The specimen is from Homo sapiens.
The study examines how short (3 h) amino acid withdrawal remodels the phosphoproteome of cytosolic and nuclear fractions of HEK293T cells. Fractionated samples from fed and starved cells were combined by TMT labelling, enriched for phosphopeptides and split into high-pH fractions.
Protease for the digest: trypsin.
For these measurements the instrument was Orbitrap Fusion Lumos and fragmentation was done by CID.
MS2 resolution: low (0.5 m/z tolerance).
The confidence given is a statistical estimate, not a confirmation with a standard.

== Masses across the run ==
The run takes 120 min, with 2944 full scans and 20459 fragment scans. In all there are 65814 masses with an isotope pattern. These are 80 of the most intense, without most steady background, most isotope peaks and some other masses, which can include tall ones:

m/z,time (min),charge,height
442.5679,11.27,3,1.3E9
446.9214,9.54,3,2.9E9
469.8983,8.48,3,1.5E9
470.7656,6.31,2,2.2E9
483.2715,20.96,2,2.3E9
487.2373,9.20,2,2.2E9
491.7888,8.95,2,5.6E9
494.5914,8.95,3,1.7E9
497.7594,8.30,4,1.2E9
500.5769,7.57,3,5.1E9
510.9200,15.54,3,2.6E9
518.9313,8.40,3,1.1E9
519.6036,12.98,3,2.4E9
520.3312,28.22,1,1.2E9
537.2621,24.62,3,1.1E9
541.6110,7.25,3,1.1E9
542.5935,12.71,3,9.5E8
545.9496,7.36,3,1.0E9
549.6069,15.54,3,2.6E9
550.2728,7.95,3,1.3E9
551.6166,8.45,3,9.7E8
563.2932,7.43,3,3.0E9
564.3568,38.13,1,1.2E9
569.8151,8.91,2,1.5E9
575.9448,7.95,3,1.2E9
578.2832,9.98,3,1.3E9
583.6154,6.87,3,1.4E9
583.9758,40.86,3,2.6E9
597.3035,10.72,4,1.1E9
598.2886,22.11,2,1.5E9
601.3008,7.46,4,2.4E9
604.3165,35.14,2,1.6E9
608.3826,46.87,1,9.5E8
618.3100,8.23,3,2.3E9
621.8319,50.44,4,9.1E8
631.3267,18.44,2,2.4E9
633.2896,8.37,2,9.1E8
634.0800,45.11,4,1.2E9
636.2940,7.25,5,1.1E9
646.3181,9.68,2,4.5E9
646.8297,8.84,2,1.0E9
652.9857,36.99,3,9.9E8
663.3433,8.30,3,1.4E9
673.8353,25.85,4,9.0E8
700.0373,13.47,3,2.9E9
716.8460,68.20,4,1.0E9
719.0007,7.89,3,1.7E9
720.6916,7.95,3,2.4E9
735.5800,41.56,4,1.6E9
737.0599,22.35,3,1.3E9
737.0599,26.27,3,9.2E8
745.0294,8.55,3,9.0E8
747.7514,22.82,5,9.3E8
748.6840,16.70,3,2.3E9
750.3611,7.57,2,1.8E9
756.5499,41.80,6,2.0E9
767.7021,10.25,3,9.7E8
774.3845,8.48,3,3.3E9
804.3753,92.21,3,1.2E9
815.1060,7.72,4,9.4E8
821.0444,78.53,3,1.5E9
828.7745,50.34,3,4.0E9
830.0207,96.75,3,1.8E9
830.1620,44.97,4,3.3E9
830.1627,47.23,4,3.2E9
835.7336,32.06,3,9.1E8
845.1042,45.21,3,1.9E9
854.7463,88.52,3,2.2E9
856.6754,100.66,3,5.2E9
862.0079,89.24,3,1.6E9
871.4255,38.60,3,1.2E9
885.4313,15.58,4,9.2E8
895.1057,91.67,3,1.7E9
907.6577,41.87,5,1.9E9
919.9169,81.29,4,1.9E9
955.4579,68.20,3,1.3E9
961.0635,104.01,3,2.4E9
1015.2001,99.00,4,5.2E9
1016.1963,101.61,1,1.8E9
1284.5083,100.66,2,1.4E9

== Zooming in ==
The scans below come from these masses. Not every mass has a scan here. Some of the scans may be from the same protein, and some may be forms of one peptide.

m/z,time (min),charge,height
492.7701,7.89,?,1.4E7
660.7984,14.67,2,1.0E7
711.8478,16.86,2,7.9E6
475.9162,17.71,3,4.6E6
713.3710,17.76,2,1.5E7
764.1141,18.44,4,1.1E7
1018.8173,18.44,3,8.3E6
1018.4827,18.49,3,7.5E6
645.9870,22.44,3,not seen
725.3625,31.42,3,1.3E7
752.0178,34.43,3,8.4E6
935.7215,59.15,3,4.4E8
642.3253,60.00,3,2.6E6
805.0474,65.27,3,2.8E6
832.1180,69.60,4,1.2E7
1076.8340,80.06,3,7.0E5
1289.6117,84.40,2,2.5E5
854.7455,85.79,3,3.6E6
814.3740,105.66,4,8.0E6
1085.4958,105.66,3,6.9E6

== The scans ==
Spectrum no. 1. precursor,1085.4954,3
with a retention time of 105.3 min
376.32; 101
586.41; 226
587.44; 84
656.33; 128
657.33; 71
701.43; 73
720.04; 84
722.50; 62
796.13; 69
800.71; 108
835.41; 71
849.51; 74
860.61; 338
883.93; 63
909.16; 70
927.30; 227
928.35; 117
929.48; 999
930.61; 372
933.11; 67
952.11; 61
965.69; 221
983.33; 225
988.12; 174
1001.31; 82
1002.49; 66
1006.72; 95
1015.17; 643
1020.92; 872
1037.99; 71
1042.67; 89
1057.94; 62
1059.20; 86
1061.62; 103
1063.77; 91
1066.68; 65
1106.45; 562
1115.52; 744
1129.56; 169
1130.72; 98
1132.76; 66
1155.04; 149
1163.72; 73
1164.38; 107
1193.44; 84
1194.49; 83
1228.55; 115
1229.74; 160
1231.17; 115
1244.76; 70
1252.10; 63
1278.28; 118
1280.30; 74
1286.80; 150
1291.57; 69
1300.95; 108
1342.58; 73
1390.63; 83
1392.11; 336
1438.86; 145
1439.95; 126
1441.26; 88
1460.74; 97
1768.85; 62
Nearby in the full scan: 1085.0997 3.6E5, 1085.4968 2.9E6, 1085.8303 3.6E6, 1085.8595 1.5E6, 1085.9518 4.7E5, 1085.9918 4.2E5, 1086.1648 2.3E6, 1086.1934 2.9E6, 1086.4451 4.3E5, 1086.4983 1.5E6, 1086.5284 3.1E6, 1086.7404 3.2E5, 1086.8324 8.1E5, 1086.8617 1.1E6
Candidates, best first:
1. (+229.16)-SEPLPTFNQFS(+79.97)PIS(+79.97)S(+79.97)PEPEDPIK(+229.16) (prob. 95%)
Source protein: Zinc finger protein 592 (ZNF592, Q92610)
Marked peaks: {"376.32": "y1", "586.41": "y3", "701.43": "y4", "927.30": "y6", "849.51": "y12(2+)", "933.11": "y13(2+)", "1006.72": "y14(2+)", "656.33": "b4", "1001.31": "b7", "1115.52": "b8", "1390.63": "b10", "883.93": "y13-H3PO4(2+)", "1061.62": "y15-H2O(2+)", "1460.74": "y22-H2O(2+)", "835.41": "b13-H3PO4(2+)", "1228.55": "b19-H3PO4(2+)", "800.71": "y11(2+) or y12-H3PO4(2+)", "1164.38": "b17(2+) or b18-H3PO4(2+)", "587.44": "y3 13C", "657.33": "b4 13C", "928.35": "y6 13C"}

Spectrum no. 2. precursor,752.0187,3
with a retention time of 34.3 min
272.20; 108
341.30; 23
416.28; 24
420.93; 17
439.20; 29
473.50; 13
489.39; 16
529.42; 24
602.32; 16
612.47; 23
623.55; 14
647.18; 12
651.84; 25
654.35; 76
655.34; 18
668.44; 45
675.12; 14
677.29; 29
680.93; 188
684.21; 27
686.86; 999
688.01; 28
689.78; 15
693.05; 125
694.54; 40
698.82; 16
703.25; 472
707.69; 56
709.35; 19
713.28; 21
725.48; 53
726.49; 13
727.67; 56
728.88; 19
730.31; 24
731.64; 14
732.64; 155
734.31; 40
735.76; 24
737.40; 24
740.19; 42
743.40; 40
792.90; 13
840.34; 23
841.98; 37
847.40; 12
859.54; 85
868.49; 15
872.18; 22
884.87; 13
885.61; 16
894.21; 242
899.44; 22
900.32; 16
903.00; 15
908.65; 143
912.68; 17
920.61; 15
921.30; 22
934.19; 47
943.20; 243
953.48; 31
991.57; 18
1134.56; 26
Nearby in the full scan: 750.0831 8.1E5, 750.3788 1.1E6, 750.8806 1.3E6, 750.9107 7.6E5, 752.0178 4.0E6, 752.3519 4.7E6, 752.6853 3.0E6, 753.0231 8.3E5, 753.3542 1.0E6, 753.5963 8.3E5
Candidates, best first:
1. (+229.16)-SVPVNNLPERS(+79.97)PTDS(+79.97)PR (prob. 98%)
Source protein: Centromere protein F (CENPF, P49454)
Marked peaks: {"272.20": "y2", "439.20": "y3", "416.28": "b2", "612.47": "b4", "840.34": "b6", "953.48": "b7", "668.44": "b10(2+)", "908.65": "b14(2+)", "341.30": "y3-H3PO4", "654.35": "y6-H3PO4", "734.31": "y6-H2O", "703.25": "b11-H3PO4(2+)", "859.54": "b14-H3PO4(2+)", "943.20": "b15-H3PO4(2+)"}

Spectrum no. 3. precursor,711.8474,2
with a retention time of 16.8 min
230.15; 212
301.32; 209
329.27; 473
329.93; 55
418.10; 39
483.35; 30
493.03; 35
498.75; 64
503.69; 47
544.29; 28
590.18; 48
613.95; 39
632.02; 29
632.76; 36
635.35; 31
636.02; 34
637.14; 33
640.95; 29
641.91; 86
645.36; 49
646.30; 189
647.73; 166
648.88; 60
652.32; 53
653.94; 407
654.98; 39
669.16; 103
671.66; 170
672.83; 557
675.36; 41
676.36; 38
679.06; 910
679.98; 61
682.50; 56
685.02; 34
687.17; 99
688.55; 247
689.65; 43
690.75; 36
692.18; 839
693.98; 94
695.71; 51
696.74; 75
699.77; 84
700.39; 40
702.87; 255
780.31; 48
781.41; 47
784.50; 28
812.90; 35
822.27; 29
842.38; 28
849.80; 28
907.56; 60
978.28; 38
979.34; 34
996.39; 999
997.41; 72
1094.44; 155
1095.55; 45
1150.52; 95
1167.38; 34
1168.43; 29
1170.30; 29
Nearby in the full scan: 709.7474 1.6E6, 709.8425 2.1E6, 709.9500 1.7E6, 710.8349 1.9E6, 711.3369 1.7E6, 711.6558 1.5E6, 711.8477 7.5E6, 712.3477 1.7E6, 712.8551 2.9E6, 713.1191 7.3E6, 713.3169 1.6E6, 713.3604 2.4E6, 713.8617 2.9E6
Candidates, best first:
1. (+229.16)-VPGGLQGS(+79.97)QDR (prob. 99%)
Source protein: YLP motif-containing protein 1 (YLPM1, P49750)
Marked peaks: {"418.10": "y3", "1094.44": "y10", "329.27": "b1", "483.35": "b3", "544.29": "y5-H3PO4", "842.38": "y8-H3PO4", "996.39": "y10-H3PO4", "635.35": "b5-H2O", "907.56": "b8-H3PO4", "1150.52": "b10-H3PO4", "301.32": "a1", "702.87": "precursor-H2O(2+)", "1095.55": "y10 13C"}

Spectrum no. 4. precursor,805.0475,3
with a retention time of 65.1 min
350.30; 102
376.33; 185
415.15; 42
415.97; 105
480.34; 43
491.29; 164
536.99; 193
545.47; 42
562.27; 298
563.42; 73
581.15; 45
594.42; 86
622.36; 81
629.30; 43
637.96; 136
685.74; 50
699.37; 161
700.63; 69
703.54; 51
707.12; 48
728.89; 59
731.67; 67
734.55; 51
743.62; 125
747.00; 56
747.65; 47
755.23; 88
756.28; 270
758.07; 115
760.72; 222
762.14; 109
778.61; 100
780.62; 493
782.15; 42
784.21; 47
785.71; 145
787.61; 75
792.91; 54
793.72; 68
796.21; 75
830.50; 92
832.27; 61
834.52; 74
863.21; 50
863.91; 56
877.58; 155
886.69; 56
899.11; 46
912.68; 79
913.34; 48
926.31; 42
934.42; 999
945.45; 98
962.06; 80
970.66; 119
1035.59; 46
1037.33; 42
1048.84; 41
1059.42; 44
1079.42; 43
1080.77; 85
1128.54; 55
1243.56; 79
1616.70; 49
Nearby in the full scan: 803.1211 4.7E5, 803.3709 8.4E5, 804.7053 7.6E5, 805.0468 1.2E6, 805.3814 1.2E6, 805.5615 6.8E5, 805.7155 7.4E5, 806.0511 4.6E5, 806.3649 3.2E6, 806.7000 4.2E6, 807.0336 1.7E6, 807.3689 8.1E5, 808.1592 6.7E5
Candidates, best first:
1. (+229.16)-VETSEGLNS(+79.97)DLEMHADK(+229.16) (prob. 95%)
Source protein: Centromere protein F (CENPF, P49454)
Marked peaks: {"376.33": "y1", "491.29": "y2", "562.27": "y3", "699.37": "y4", "350.30": "y4(2+)", "830.50": "y5", "415.97": "y5(2+)", "480.34": "y6(2+)", "536.99": "y7(2+)", "594.42": "y8(2+)", "832.27": "b6", "945.45": "b7", "1059.42": "b8", "926.31": "b14(2+)", "962.06": "b15(2+)", "685.74": "y10-H3PO4(2+)", "1128.54": "b9-H3PO4", "1243.56": "b10-H3PO4", "622.36": "b10-H3PO4(2+)", "743.62": "b12-H3PO4(2+)", "1616.70": "b13-H3PO4", "877.58": "b14-H3PO4(2+)", "970.66": "b16-H3PO4(2+)", "563.42": "y3 13C"}

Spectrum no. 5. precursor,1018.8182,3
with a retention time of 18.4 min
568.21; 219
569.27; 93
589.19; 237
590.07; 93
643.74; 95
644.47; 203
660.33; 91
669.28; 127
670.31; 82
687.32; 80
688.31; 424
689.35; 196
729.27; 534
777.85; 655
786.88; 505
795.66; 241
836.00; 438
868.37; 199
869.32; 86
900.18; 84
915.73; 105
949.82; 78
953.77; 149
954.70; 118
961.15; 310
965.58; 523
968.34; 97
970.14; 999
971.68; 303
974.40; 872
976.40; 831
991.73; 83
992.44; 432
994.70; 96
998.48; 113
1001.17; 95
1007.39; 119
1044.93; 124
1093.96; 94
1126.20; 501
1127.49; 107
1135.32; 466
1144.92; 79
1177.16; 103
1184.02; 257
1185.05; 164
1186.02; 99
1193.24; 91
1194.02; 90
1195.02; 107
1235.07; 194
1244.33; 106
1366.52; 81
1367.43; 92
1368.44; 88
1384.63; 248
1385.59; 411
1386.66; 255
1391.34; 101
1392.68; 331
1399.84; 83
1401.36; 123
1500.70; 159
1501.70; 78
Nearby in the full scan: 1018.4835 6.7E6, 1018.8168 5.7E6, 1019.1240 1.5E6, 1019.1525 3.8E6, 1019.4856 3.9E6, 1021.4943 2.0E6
Candidates, best first:
1. (+229.16)-SASNVPSGK(+229.16)S(+79.97)TDEEEEAQTPQAPR isolated at M+1 (prob. 40%)
2. (+229.16)-SASNVPSGK(+229.16)ST(+79.97)DEEEEAQTPQAPR isolated at M+1 (prob. 35%)
3. (+229.16)-SASNVPS(+79.97)GK(+229.16)STDEEEEAQTPQAPR isolated at M+1 (prob. 15%)
Same sequence; the site is what is uncertain.
Source protein: REST corepressor 3 (RCOR3, Q9P2K3)
Marked peaks for the first candidate: {"568.21": "y5", "669.28": "y6", "868.37": "y8", "1384.63": "y12", "1135.32": "y18(2+)", "589.19": "b4", "688.31": "b5", "643.74": "b9(2+)", "777.85": "b11(2+)", "900.18": "b13(2+)", "1193.24": "b18(2+)", "1366.52": "y12-H2O", "786.88": "b12-H3PO4(2+)", "1044.93": "b16-H3PO4(2+)", "1195.02": "b19-H3PO4(2+)", "660.33": "a5", "1391.34": "b23-H3PO4(2+) or b22(2+)", "569.27": "y5 13C", "590.07": "b4 13C", "689.35": "b5 13C", "869.32": "y8 13C"}

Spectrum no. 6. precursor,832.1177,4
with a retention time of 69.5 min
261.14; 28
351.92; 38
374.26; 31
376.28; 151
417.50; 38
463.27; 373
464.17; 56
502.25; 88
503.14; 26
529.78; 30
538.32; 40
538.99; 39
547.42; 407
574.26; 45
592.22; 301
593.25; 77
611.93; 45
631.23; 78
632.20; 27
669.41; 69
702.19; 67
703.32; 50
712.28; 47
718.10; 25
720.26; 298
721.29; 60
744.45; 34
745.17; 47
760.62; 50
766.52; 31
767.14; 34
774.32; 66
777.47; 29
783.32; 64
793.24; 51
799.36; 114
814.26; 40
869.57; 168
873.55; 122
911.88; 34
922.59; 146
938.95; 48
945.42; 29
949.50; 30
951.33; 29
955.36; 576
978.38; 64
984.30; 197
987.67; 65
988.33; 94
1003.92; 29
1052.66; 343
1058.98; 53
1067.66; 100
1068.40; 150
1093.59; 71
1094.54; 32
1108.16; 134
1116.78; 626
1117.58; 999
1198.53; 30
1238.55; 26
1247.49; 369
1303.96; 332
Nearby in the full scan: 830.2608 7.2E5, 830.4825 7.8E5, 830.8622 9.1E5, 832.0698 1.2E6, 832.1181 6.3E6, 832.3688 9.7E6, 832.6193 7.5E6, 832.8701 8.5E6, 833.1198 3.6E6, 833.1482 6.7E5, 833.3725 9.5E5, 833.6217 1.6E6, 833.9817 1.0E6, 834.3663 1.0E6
Candidates, best first:
1. (+229.16)-LPQQDHTTT(+79.97)TDS(+79.97)EMEEPYLQESK(+229.16) (prob. 15%)
2. (+229.16)-LPQQDHTT(+79.97)TTDS(+79.97)EMEEPYLQESK(+229.16) (prob. 15%)
3. (+229.16)-LPQQDHT(+79.97)TTTDS(+79.97)EMEEPYLQESK(+229.16) (prob. 10%)
4. (+229.16)-LPQQDHTTTT(+79.97)DS(+79.97)EMEEPYLQESK(+229.16) (prob. 10%)
Same sequence; the site is what is uncertain.
Source protein: Polyhomeotic-like protein 2 (PHC2, Q8IXK0), if the peptide is right
Marked peaks for the first candidate: {"376.28": "y1", "463.27": "y2", "592.22": "y3", "720.26": "y4", "1093.59": "y7", "547.42": "y7(2+)", "611.93": "y8(2+)", "774.32": "b11(2+)", "922.59": "b13(2+)", "988.33": "b14(2+)", "1052.66": "b15(2+)", "1247.49": "b18(2+)", "1303.96": "b19(2+)", "574.26": "y3-H2O", "873.55": "b13-H3PO4(2+)", "1003.92": "b15-H3PO4(2+)", "1068.40": "b16-H3PO4(2+)", "1108.16": "b16-H2O(2+)", "1116.78": "b16(2+) or b17-H3PO4(2+)", "464.17": "y2 13C", "593.25": "y3 13C", "721.29": "y4 13C", "1094.54": "y7 13C"}

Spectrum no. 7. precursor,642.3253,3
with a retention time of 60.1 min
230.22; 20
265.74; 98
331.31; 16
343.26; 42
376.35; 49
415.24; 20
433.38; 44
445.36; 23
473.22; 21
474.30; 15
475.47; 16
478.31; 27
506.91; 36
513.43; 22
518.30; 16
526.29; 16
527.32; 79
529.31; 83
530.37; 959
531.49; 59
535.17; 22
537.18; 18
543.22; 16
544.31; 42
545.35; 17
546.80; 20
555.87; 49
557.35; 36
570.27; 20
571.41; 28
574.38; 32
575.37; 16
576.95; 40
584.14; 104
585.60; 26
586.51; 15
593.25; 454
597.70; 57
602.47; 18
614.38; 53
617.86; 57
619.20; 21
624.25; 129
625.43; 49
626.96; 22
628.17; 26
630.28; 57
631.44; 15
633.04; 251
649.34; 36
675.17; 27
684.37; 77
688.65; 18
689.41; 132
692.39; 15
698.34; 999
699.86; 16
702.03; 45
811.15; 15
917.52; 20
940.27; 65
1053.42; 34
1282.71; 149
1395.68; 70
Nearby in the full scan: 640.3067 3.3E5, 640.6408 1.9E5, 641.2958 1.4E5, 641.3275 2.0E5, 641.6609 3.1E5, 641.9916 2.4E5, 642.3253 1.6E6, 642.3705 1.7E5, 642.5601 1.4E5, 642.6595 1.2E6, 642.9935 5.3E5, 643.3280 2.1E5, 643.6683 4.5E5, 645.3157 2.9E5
Candidates, best first:
1. (+229.16)-TPS(+79.97)SEELGGDIPGK(+229.16) (prob. 45%)
2. (+229.16)-TPSS(+79.97)EELGGDIPGK(+229.16) (prob. 40%)
3. (+229.16)-T(+79.97)PSSEELGGDIPGK(+229.16) (prob. 15%)
Same sequence; the site is what is uncertain.
Source protein: 1-phosphatidylinositol 4,5-bisphosphate phosphodiesterase beta-1 (PLCB1, Q9NQ66)
Marked peaks for the first candidate: {"376.35": "y1", "433.38": "y2", "530.37": "y3", "265.74": "y3(2+)", "331.31": "b1", "1053.42": "b7", "527.32": "b7(2+)", "555.87": "b8(2+)", "584.14": "b9(2+)", "1282.71": "b10", "1395.68": "b11", "698.34": "b11(2+)", "513.43": "y3-NH3", "478.31": "b7-H3PO4(2+)", "506.91": "b8-H3PO4(2+)", "546.80": "b8-H2O(2+)", "593.25": "b10-H3PO4(2+)", "633.04": "b10-H2O(2+)", "649.34": "b11-H3PO4(2+)", "689.41": "b11-H2O(2+)", "531.49": "y3 13C"}

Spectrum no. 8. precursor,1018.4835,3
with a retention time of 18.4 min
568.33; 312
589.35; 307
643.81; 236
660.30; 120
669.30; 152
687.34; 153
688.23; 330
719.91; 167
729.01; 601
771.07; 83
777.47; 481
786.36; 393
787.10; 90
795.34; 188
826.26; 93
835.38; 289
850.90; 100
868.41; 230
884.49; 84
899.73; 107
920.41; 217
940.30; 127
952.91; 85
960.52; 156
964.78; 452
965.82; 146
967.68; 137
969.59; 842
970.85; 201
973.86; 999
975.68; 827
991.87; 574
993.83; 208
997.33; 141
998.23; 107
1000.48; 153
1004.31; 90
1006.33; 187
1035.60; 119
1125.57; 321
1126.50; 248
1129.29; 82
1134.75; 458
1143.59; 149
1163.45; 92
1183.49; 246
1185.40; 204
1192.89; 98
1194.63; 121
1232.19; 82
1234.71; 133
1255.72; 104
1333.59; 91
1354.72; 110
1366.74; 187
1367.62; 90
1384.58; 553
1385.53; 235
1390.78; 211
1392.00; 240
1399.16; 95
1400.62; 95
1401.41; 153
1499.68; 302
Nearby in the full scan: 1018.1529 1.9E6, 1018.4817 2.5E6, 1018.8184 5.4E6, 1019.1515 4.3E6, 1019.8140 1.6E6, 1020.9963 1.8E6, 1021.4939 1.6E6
Candidates, best first:
1. (+229.16)-SASNVPSGK(+229.16)ST(+79.97)DEEEEAQTPQAPR (prob. 60%)
2. (+229.16)-SASNVPSGK(+229.16)S(+79.97)TDEEEEAQTPQAPR (prob. 30%)
3. (+229.16)-SASNVPS(+79.97)GK(+229.16)STDEEEEAQTPQAPR (prob. 5%)
Same sequence; the site is what is uncertain.
Source protein: REST corepressor 3 (RCOR3, Q9P2K3)
Marked peaks for the first candidate: {"568.33": "y5", "669.30": "y6", "868.41": "y8", "997.33": "y9", "1255.72": "y11", "1384.58": "y12", "1499.68": "y13", "884.49": "y15(2+)", "1183.49": "y19(2+)", "1333.59": "y22(2+)", "589.35": "b4", "688.23": "b5", "643.81": "b9(2+)", "687.34": "b10(2+)", "964.78": "b14(2+)", "1129.29": "b17(2+)", "1192.89": "b18(2+)", "1392.00": "b22(2+)", "729.01": "b11-H3PO4(2+)", "786.36": "b12-H3PO4(2+)", "850.90": "b13-H3PO4(2+)", "1194.63": "b19-H3PO4(2+)", "1234.71": "b19-H2O(2+)", "835.38": "b12(2+) or y15-H3PO4(2+)", "1134.75": "y19-H3PO4(2+) or y18(2+)", "998.23": "y9 13C", "1385.53": "y12 13C"}

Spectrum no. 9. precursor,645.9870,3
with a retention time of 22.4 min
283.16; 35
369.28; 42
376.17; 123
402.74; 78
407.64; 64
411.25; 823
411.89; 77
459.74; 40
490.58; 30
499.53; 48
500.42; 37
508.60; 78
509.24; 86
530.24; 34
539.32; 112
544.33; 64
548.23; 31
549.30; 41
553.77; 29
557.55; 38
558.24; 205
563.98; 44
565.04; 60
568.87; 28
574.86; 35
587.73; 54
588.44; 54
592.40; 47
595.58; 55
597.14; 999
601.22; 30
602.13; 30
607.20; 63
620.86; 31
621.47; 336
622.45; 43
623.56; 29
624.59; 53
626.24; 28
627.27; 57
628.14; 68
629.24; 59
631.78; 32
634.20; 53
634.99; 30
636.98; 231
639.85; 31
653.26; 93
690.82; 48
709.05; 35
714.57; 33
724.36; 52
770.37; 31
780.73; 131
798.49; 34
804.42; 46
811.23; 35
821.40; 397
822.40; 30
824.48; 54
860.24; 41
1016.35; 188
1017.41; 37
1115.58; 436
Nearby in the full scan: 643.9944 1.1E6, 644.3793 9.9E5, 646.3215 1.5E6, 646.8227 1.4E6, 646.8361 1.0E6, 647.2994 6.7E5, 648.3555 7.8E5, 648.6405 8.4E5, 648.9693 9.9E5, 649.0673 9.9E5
Candidates, best first:
1. (+229.16)-S(+79.97)QSTTSDVPANYK(+229.16) (prob. 35%)
2. (+229.16)-SQS(+79.97)TTSDVPANYK(+229.16) (prob. 25%)
3. (+229.16)-SQST(+79.97)TSDVPANYK(+229.16) (prob. 15%)
4. (+229.16)-SQSTT(+79.97)SDVPANYK(+229.16) (prob. 15%)
Same sequence; the site is what is uncertain.
Source protein: TBC1 domain family member 22B (TBC1D22B, Q9NU19)
Marked peaks for the first candidate: {"376.17": "y1", "539.32": "y2", "653.26": "y3", "724.36": "y4", "821.40": "y5", "411.25": "y5(2+)", "770.37": "y12(2+)", "1016.35": "b7", "1115.58": "b8", "780.73": "b12(2+)", "804.42": "y5-NH3", "459.74": "b7-H3PO4(2+)", "558.24": "b8(2+) or b9-H3PO4(2+)", "822.40": "y5 13C"}

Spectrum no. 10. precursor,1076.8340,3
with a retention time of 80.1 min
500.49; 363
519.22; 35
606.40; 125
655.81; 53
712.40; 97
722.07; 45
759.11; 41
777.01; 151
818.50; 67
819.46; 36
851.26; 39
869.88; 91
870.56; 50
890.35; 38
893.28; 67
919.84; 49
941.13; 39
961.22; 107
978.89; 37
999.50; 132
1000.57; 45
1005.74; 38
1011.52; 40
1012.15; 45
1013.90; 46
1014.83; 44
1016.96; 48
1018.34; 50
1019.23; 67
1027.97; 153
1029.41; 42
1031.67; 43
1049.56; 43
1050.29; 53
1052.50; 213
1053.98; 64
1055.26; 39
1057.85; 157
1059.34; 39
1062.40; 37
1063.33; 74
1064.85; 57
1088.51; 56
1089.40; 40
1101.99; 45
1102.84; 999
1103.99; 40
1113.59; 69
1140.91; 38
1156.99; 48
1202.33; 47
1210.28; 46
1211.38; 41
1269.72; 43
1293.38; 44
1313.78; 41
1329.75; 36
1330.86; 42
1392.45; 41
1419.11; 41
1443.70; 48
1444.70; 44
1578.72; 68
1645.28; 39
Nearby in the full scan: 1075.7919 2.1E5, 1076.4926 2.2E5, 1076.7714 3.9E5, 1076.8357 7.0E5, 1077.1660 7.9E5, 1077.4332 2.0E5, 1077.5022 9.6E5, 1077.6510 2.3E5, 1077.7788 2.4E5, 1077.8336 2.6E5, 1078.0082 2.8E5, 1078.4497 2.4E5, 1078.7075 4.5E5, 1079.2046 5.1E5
Candidates, best first:
1. (+229.16)-K(+229.16)LPSDPDVLEGEVT(+79.97)DEDEEAEMSR (prob. 95%)
Source protein: Inactive phospholipase C-like protein 1 (PLCL1, Q15111)
Marked peaks: {"851.26": "y7", "999.50": "b5", "500.49": "b5(2+)", "606.40": "b7(2+)", "712.40": "b9(2+)", "777.01": "b10(2+)", "869.88": "b12(2+)", "1293.38": "y11-H3PO4", "1578.72": "y14-H3PO4", "1057.85": "y18-H2O(2+)", "961.22": "b14-H3PO4(2+)", "1140.91": "b17-H3PO4(2+)", "1269.72": "b19-H3PO4(2+)", "1000.57": "b5 13C"}

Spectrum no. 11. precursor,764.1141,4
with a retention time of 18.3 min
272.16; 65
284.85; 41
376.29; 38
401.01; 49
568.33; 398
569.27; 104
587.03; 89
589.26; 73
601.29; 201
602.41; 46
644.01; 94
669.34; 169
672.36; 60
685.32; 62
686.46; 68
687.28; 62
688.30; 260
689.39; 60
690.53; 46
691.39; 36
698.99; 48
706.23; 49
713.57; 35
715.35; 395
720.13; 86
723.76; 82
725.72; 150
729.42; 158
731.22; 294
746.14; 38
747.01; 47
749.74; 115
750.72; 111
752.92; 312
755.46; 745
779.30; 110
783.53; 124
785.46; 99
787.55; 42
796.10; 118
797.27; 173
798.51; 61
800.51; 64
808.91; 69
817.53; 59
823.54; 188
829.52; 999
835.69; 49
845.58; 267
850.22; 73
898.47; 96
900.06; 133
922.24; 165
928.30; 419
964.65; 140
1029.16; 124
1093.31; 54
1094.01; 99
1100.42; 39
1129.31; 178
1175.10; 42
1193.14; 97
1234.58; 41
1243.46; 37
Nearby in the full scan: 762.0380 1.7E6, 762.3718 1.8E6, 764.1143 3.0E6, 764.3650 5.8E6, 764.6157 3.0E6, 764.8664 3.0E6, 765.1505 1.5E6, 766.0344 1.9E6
Candidates, best first:
1. (+229.16)-SASNVPSGK(+229.16)ST(+79.97)DEEEEAQTPQAPR (prob. 45%)
2. (+229.16)-SASNVPSGK(+229.16)S(+79.97)TDEEEEAQTPQAPR (prob. 40%)
3. (+229.16)-SASNVPS(+79.97)GK(+229.16)STDEEEEAQTPQAPR (prob. 15%)
Same sequence; the site is what is uncertain.
Source protein: REST corepressor 3 (RCOR3, Q9P2K3)
Marked peaks for the first candidate: {"272.16": "y2", "568.33": "y5", "284.85": "y5(2+)", "669.34": "y6", "797.27": "y7", "589.26": "b4", "688.30": "b5", "785.46": "b6", "644.01": "b9(2+)", "900.06": "b13(2+)", "964.65": "b14(2+)", "1029.16": "b15(2+)", "1129.31": "b17(2+)", "1193.14": "b18(2+)", "779.30": "y7-H2O", "1234.58": "b19-H2O(2+)", "569.27": "y5 13C", "689.39": "b5 13C"}

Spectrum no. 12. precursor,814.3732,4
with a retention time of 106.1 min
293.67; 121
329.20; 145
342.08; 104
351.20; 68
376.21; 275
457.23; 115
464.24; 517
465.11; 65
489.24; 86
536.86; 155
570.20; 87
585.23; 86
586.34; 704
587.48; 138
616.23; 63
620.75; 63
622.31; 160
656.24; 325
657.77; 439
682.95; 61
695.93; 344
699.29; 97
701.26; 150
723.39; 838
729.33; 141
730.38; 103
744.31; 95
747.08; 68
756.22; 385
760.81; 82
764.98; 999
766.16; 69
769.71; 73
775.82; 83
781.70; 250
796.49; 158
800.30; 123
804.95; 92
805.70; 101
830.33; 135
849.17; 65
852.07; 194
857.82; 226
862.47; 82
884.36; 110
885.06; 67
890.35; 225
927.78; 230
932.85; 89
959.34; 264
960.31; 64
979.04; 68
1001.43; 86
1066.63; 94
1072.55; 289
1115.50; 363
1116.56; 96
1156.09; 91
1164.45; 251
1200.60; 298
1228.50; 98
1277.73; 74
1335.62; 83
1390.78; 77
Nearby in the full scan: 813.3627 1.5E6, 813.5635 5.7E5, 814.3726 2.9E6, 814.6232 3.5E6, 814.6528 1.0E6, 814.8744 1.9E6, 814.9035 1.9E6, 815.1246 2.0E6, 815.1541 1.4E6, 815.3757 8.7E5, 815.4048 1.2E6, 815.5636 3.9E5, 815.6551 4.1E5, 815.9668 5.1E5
The same neutral mass as scan 1, at another charge. Shared peaks include that scan's b7, b8, b10, y1, y3, y4, y12(2+) and y13(2+).
Candidates, best first:
1. (+229.16)-SEPLPTFNQFS(+79.97)PIS(+79.97)S(+79.97)PEPEDPIK(+229.16) (prob. 98%)
Source protein: Zinc finger protein 592 (ZNF592, Q92610)
Marked peaks: {"376.21": "y1", "489.24": "y2", "586.34": "y3", "293.67": "y3(2+)", "701.26": "y4", "351.20": "y4(2+)", "830.33": "y5", "464.24": "y6(2+)", "744.31": "y10(2+)", "849.17": "y12(2+)", "932.85": "y13(2+)", "656.24": "b4", "1001.43": "b7", "1115.50": "b8", "1390.78": "b10", "884.36": "b13(2+)", "1277.73": "b19(2+)", "800.30": "y12-H3PO4(2+)", "1228.50": "b19-H3PO4(2+)", "1164.45": "b17(2+) or b18-H3PO4(2+)", "587.48": "y3 13C", "1116.56": "b8 13C"}

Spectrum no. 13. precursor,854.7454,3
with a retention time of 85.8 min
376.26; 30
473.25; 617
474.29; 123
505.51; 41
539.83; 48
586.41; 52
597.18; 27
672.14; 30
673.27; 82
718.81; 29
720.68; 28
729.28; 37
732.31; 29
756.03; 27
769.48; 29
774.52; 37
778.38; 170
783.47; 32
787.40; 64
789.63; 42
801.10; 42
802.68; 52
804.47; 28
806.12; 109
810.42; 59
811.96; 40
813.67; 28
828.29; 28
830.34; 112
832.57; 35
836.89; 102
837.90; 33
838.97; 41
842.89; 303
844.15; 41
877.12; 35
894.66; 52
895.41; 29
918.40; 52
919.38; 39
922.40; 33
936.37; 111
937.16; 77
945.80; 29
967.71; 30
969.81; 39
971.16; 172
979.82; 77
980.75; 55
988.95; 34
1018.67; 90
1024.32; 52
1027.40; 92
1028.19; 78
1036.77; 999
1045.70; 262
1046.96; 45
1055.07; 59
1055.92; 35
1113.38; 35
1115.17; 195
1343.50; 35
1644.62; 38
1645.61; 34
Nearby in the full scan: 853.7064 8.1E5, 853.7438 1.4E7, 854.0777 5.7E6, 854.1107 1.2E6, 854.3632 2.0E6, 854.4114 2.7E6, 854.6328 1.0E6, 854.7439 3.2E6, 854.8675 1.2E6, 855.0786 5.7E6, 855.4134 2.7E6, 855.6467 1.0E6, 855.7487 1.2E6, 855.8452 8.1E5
Candidates, best first:
1. (+229.16)-EELMS(+79.97)SDLEETAGSTSIPK(+229.16) (prob. 55%)
2. (+229.16)-EELMSS(+79.97)DLEETAGSTSIPK(+229.16) (prob. 40%)
Same sequence; the site is what is uncertain.
Source protein: Nucleolar protein 56 (NOP56, O00567)
Marked peaks for the first candidate: {"376.26": "y1", "473.25": "y2", "586.41": "y3", "673.27": "y4", "774.52": "y5", "918.40": "y7", "832.57": "y14(2+)", "732.31": "b4", "1343.50": "b9", "787.40": "b11(2+)", "1644.62": "b12", "1045.70": "b17(2+)", "778.38": "b11-H2O(2+)", "936.37": "b15-H2O(2+)", "1036.77": "b17-H2O(2+)", "474.29": "y2 13C", "919.38": "y7 13C", "1645.61": "b12 13C"}

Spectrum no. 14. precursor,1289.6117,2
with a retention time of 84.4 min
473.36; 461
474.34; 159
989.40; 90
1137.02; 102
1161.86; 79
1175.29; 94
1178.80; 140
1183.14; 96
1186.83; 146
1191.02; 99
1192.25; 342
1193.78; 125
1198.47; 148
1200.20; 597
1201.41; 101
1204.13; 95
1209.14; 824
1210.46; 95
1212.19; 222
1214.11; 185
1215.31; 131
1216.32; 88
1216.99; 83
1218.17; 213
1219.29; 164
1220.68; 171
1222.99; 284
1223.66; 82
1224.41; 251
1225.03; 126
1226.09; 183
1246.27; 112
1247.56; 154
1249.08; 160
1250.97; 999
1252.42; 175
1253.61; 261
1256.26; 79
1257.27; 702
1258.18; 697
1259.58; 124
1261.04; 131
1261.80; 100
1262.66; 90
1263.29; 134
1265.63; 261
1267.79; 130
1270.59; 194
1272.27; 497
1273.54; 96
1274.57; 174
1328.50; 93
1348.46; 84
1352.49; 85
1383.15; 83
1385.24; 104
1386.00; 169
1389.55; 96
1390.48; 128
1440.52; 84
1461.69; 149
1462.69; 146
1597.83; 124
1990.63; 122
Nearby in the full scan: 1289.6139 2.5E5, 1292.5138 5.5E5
Candidates, best first:
1. (+229.16)-EELM(+15.99)S(+79.97)SDLEETAGSTSIPK(+229.16) (prob. 50%)
2. (+229.16)-EELM(+15.99)SS(+79.97)DLEETAGSTSIPK(+229.16) (prob. 35%)
Same sequence; the site is what is uncertain.
Source protein: Nucleolar protein 56 (NOP56, O00567)
Marked peaks for the first candidate: {"473.36": "y2", "1461.69": "y12", "1390.48": "b10-H3PO4", "989.40": "y8 or y16(2+)", "474.34": "y2 13C", "1462.69": "y12 13C"}

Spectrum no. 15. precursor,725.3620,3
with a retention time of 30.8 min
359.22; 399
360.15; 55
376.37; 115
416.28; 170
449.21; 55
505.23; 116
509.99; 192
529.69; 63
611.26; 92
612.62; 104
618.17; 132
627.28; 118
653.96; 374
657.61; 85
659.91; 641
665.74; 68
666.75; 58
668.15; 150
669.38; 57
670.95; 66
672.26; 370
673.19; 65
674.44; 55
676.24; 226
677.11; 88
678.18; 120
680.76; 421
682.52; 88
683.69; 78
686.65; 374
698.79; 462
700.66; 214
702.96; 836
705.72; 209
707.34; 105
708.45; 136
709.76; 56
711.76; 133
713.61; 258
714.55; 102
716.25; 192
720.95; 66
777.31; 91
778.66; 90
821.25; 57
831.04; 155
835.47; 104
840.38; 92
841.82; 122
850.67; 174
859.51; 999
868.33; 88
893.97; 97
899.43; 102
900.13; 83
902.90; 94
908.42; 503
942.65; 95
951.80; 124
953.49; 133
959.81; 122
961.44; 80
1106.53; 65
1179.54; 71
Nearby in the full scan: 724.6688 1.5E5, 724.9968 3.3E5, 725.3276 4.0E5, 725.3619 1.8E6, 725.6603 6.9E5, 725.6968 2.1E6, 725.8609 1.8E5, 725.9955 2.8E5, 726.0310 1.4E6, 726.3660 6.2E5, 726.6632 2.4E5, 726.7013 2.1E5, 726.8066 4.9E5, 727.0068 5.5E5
Compared with scan 2, this peptide measures about 79.97 Da lighter. Shared peaks include scan 2's b2, b6, b7 and b14(2+). Shifted by that mass: scan 2's y3 to 359.22.
Candidates, best first:
1. (+229.16)-SVPVNNLPERS(+79.97)PTDSPR (prob. 99%)
Source protein: Centromere protein F (CENPF, P49454)
Marked peaks: {"359.22": "y3", "672.26": "y6", "611.26": "y10(2+)", "416.28": "b2", "840.38": "b6", "953.49": "b7", "1179.54": "b9", "908.42": "b14(2+)", "821.25": "y7-H2O", "449.21": "y8-H3PO4(2+)", "1106.53": "y9-H2O", "708.45": "b5-H2O", "702.96": "b11-H3PO4(2+)", "859.51": "b14-H3PO4(2+)", "899.43": "b14-H2O(2+)", "902.90": "b15-H3PO4(2+)", "668.15": "y11(2+) or b10(2+)", "951.80": "b16-H3PO4(2+) or b15(2+)", "360.15": "y3 13C", "673.19": "y6 13C"}

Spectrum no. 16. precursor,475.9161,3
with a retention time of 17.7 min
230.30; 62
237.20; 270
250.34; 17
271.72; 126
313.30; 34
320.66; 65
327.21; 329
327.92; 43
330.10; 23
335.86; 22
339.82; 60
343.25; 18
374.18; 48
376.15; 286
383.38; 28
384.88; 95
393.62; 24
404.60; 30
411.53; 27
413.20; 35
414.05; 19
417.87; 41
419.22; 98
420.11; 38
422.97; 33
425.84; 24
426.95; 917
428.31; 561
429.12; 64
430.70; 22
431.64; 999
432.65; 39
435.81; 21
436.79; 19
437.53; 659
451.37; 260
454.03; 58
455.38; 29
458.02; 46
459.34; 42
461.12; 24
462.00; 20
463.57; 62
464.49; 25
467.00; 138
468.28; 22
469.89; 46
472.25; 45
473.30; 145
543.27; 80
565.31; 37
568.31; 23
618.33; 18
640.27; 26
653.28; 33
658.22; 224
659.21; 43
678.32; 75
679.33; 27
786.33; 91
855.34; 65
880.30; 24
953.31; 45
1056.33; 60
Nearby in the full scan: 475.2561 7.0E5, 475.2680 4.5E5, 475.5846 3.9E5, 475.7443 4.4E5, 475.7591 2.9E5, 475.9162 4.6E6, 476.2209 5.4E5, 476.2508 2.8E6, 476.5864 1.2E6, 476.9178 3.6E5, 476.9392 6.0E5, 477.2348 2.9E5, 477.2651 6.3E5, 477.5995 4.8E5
Candidates, best first:
1. (+229.16)-LEADQS(+79.97)PK(+229.16) (prob. 99%)
Source protein: Centromere protein F (CENPF, P49454)
Marked peaks: {"376.15": "y1", "473.30": "y2", "237.20": "y2(2+)", "343.25": "b1", "472.25": "b2", "543.27": "b3", "658.22": "b4", "786.33": "b5", "953.31": "b6", "271.72": "y3-H3PO4(2+)", "855.34": "b6-H3PO4", "428.31": "b6-H3PO4(2+)", "384.88": "y4(2+) or b5-H2O(2+)", "659.21": "b4 13C"}

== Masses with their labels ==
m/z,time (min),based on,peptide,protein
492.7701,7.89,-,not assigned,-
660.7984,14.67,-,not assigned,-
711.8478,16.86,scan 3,(+229.16)-VPGGLQGS(+79.97)QDR,YLPM1
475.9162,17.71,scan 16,(+229.16)-LEADQS(+79.97)PK(+229.16),CENPF
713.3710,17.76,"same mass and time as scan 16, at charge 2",(+229.16)-LEADQS(+79.97)PK(+229.16),CENPF
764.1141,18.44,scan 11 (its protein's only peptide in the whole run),(+229.16)-SASNVPSGK(+229.16)ST(+79.97)DEEEEAQTPQAPR (site uncertain),RCOR3 (rests on one peptide)
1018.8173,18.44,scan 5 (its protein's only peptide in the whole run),(+229.16)-SASNVPSGK(+229.16)S(+79.97)TDEEEEAQTPQAPR isolated at M+1 (site uncertain),RCOR3 (rests on one peptide)
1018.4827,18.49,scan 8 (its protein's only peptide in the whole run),(+229.16)-SASNVPSGK(+229.16)ST(+79.97)DEEEEAQTPQAPR (site uncertain),RCOR3 (rests on one peptide)
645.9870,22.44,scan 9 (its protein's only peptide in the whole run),(+229.16)-S(+79.97)QSTTSDVPANYK(+229.16) (site uncertain),TBC1D22B (rests on one peptide)
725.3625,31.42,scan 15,(+229.16)-SVPVNNLPERS(+79.97)PTDSPR,CENPF
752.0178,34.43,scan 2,(+229.16)-SVPVNNLPERS(+79.97)PTDS(+79.97)PR,CENPF
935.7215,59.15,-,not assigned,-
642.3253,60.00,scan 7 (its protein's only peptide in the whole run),(+229.16)-TPS(+79.97)SEELGGDIPGK(+229.16) (site uncertain),PLCB1 (rests on one peptide)
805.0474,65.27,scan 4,(+229.16)-VETSEGLNS(+79.97)DLEMHADK(+229.16),CENPF
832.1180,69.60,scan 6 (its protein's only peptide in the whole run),(+229.16)-LPQQDHTTT(+79.97)TDS(+79.97)EMEEPYLQESK(+229.16) (only a guess),"PHC2, if the peptide is right (rests on one peptide)"
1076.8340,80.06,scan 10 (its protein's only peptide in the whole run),(+229.16)-K(+229.16)LPSDPDVLEGEVT(+79.97)DEDEEAEMSR,PLCL1 (rests on one peptide)
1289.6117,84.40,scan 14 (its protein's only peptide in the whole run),(+229.16)-EELM(+15.99)S(+79.97)SDLEETAGSTSIPK(+229.16) (site uncertain),NOP56 (rests on one peptide)
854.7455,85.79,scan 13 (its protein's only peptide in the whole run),(+229.16)-EELMS(+79.97)SDLEETAGSTSIPK(+229.16) (site uncertain),NOP56 (rests on one peptide)
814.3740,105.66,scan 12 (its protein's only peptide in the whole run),(+229.16)-SEPLPTFNQFS(+79.97)PIS(+79.97)S(+79.97)PEPEDPIK(+229.16),ZNF592 (rests on one peptide)
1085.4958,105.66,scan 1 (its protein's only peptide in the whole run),(+229.16)-SEPLPTFNQFS(+79.97)PIS(+79.97)S(+79.97)PEPEDPIK(+229.16),ZNF592 (rests on one peptide)

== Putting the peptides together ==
- Scans 2, 4, 15 and 16: 3 peptides of Centromere protein F (CENPF, P49454). These scans cover residues 816-823, 1860-1876 and 3069-3085 of its 3114 residues.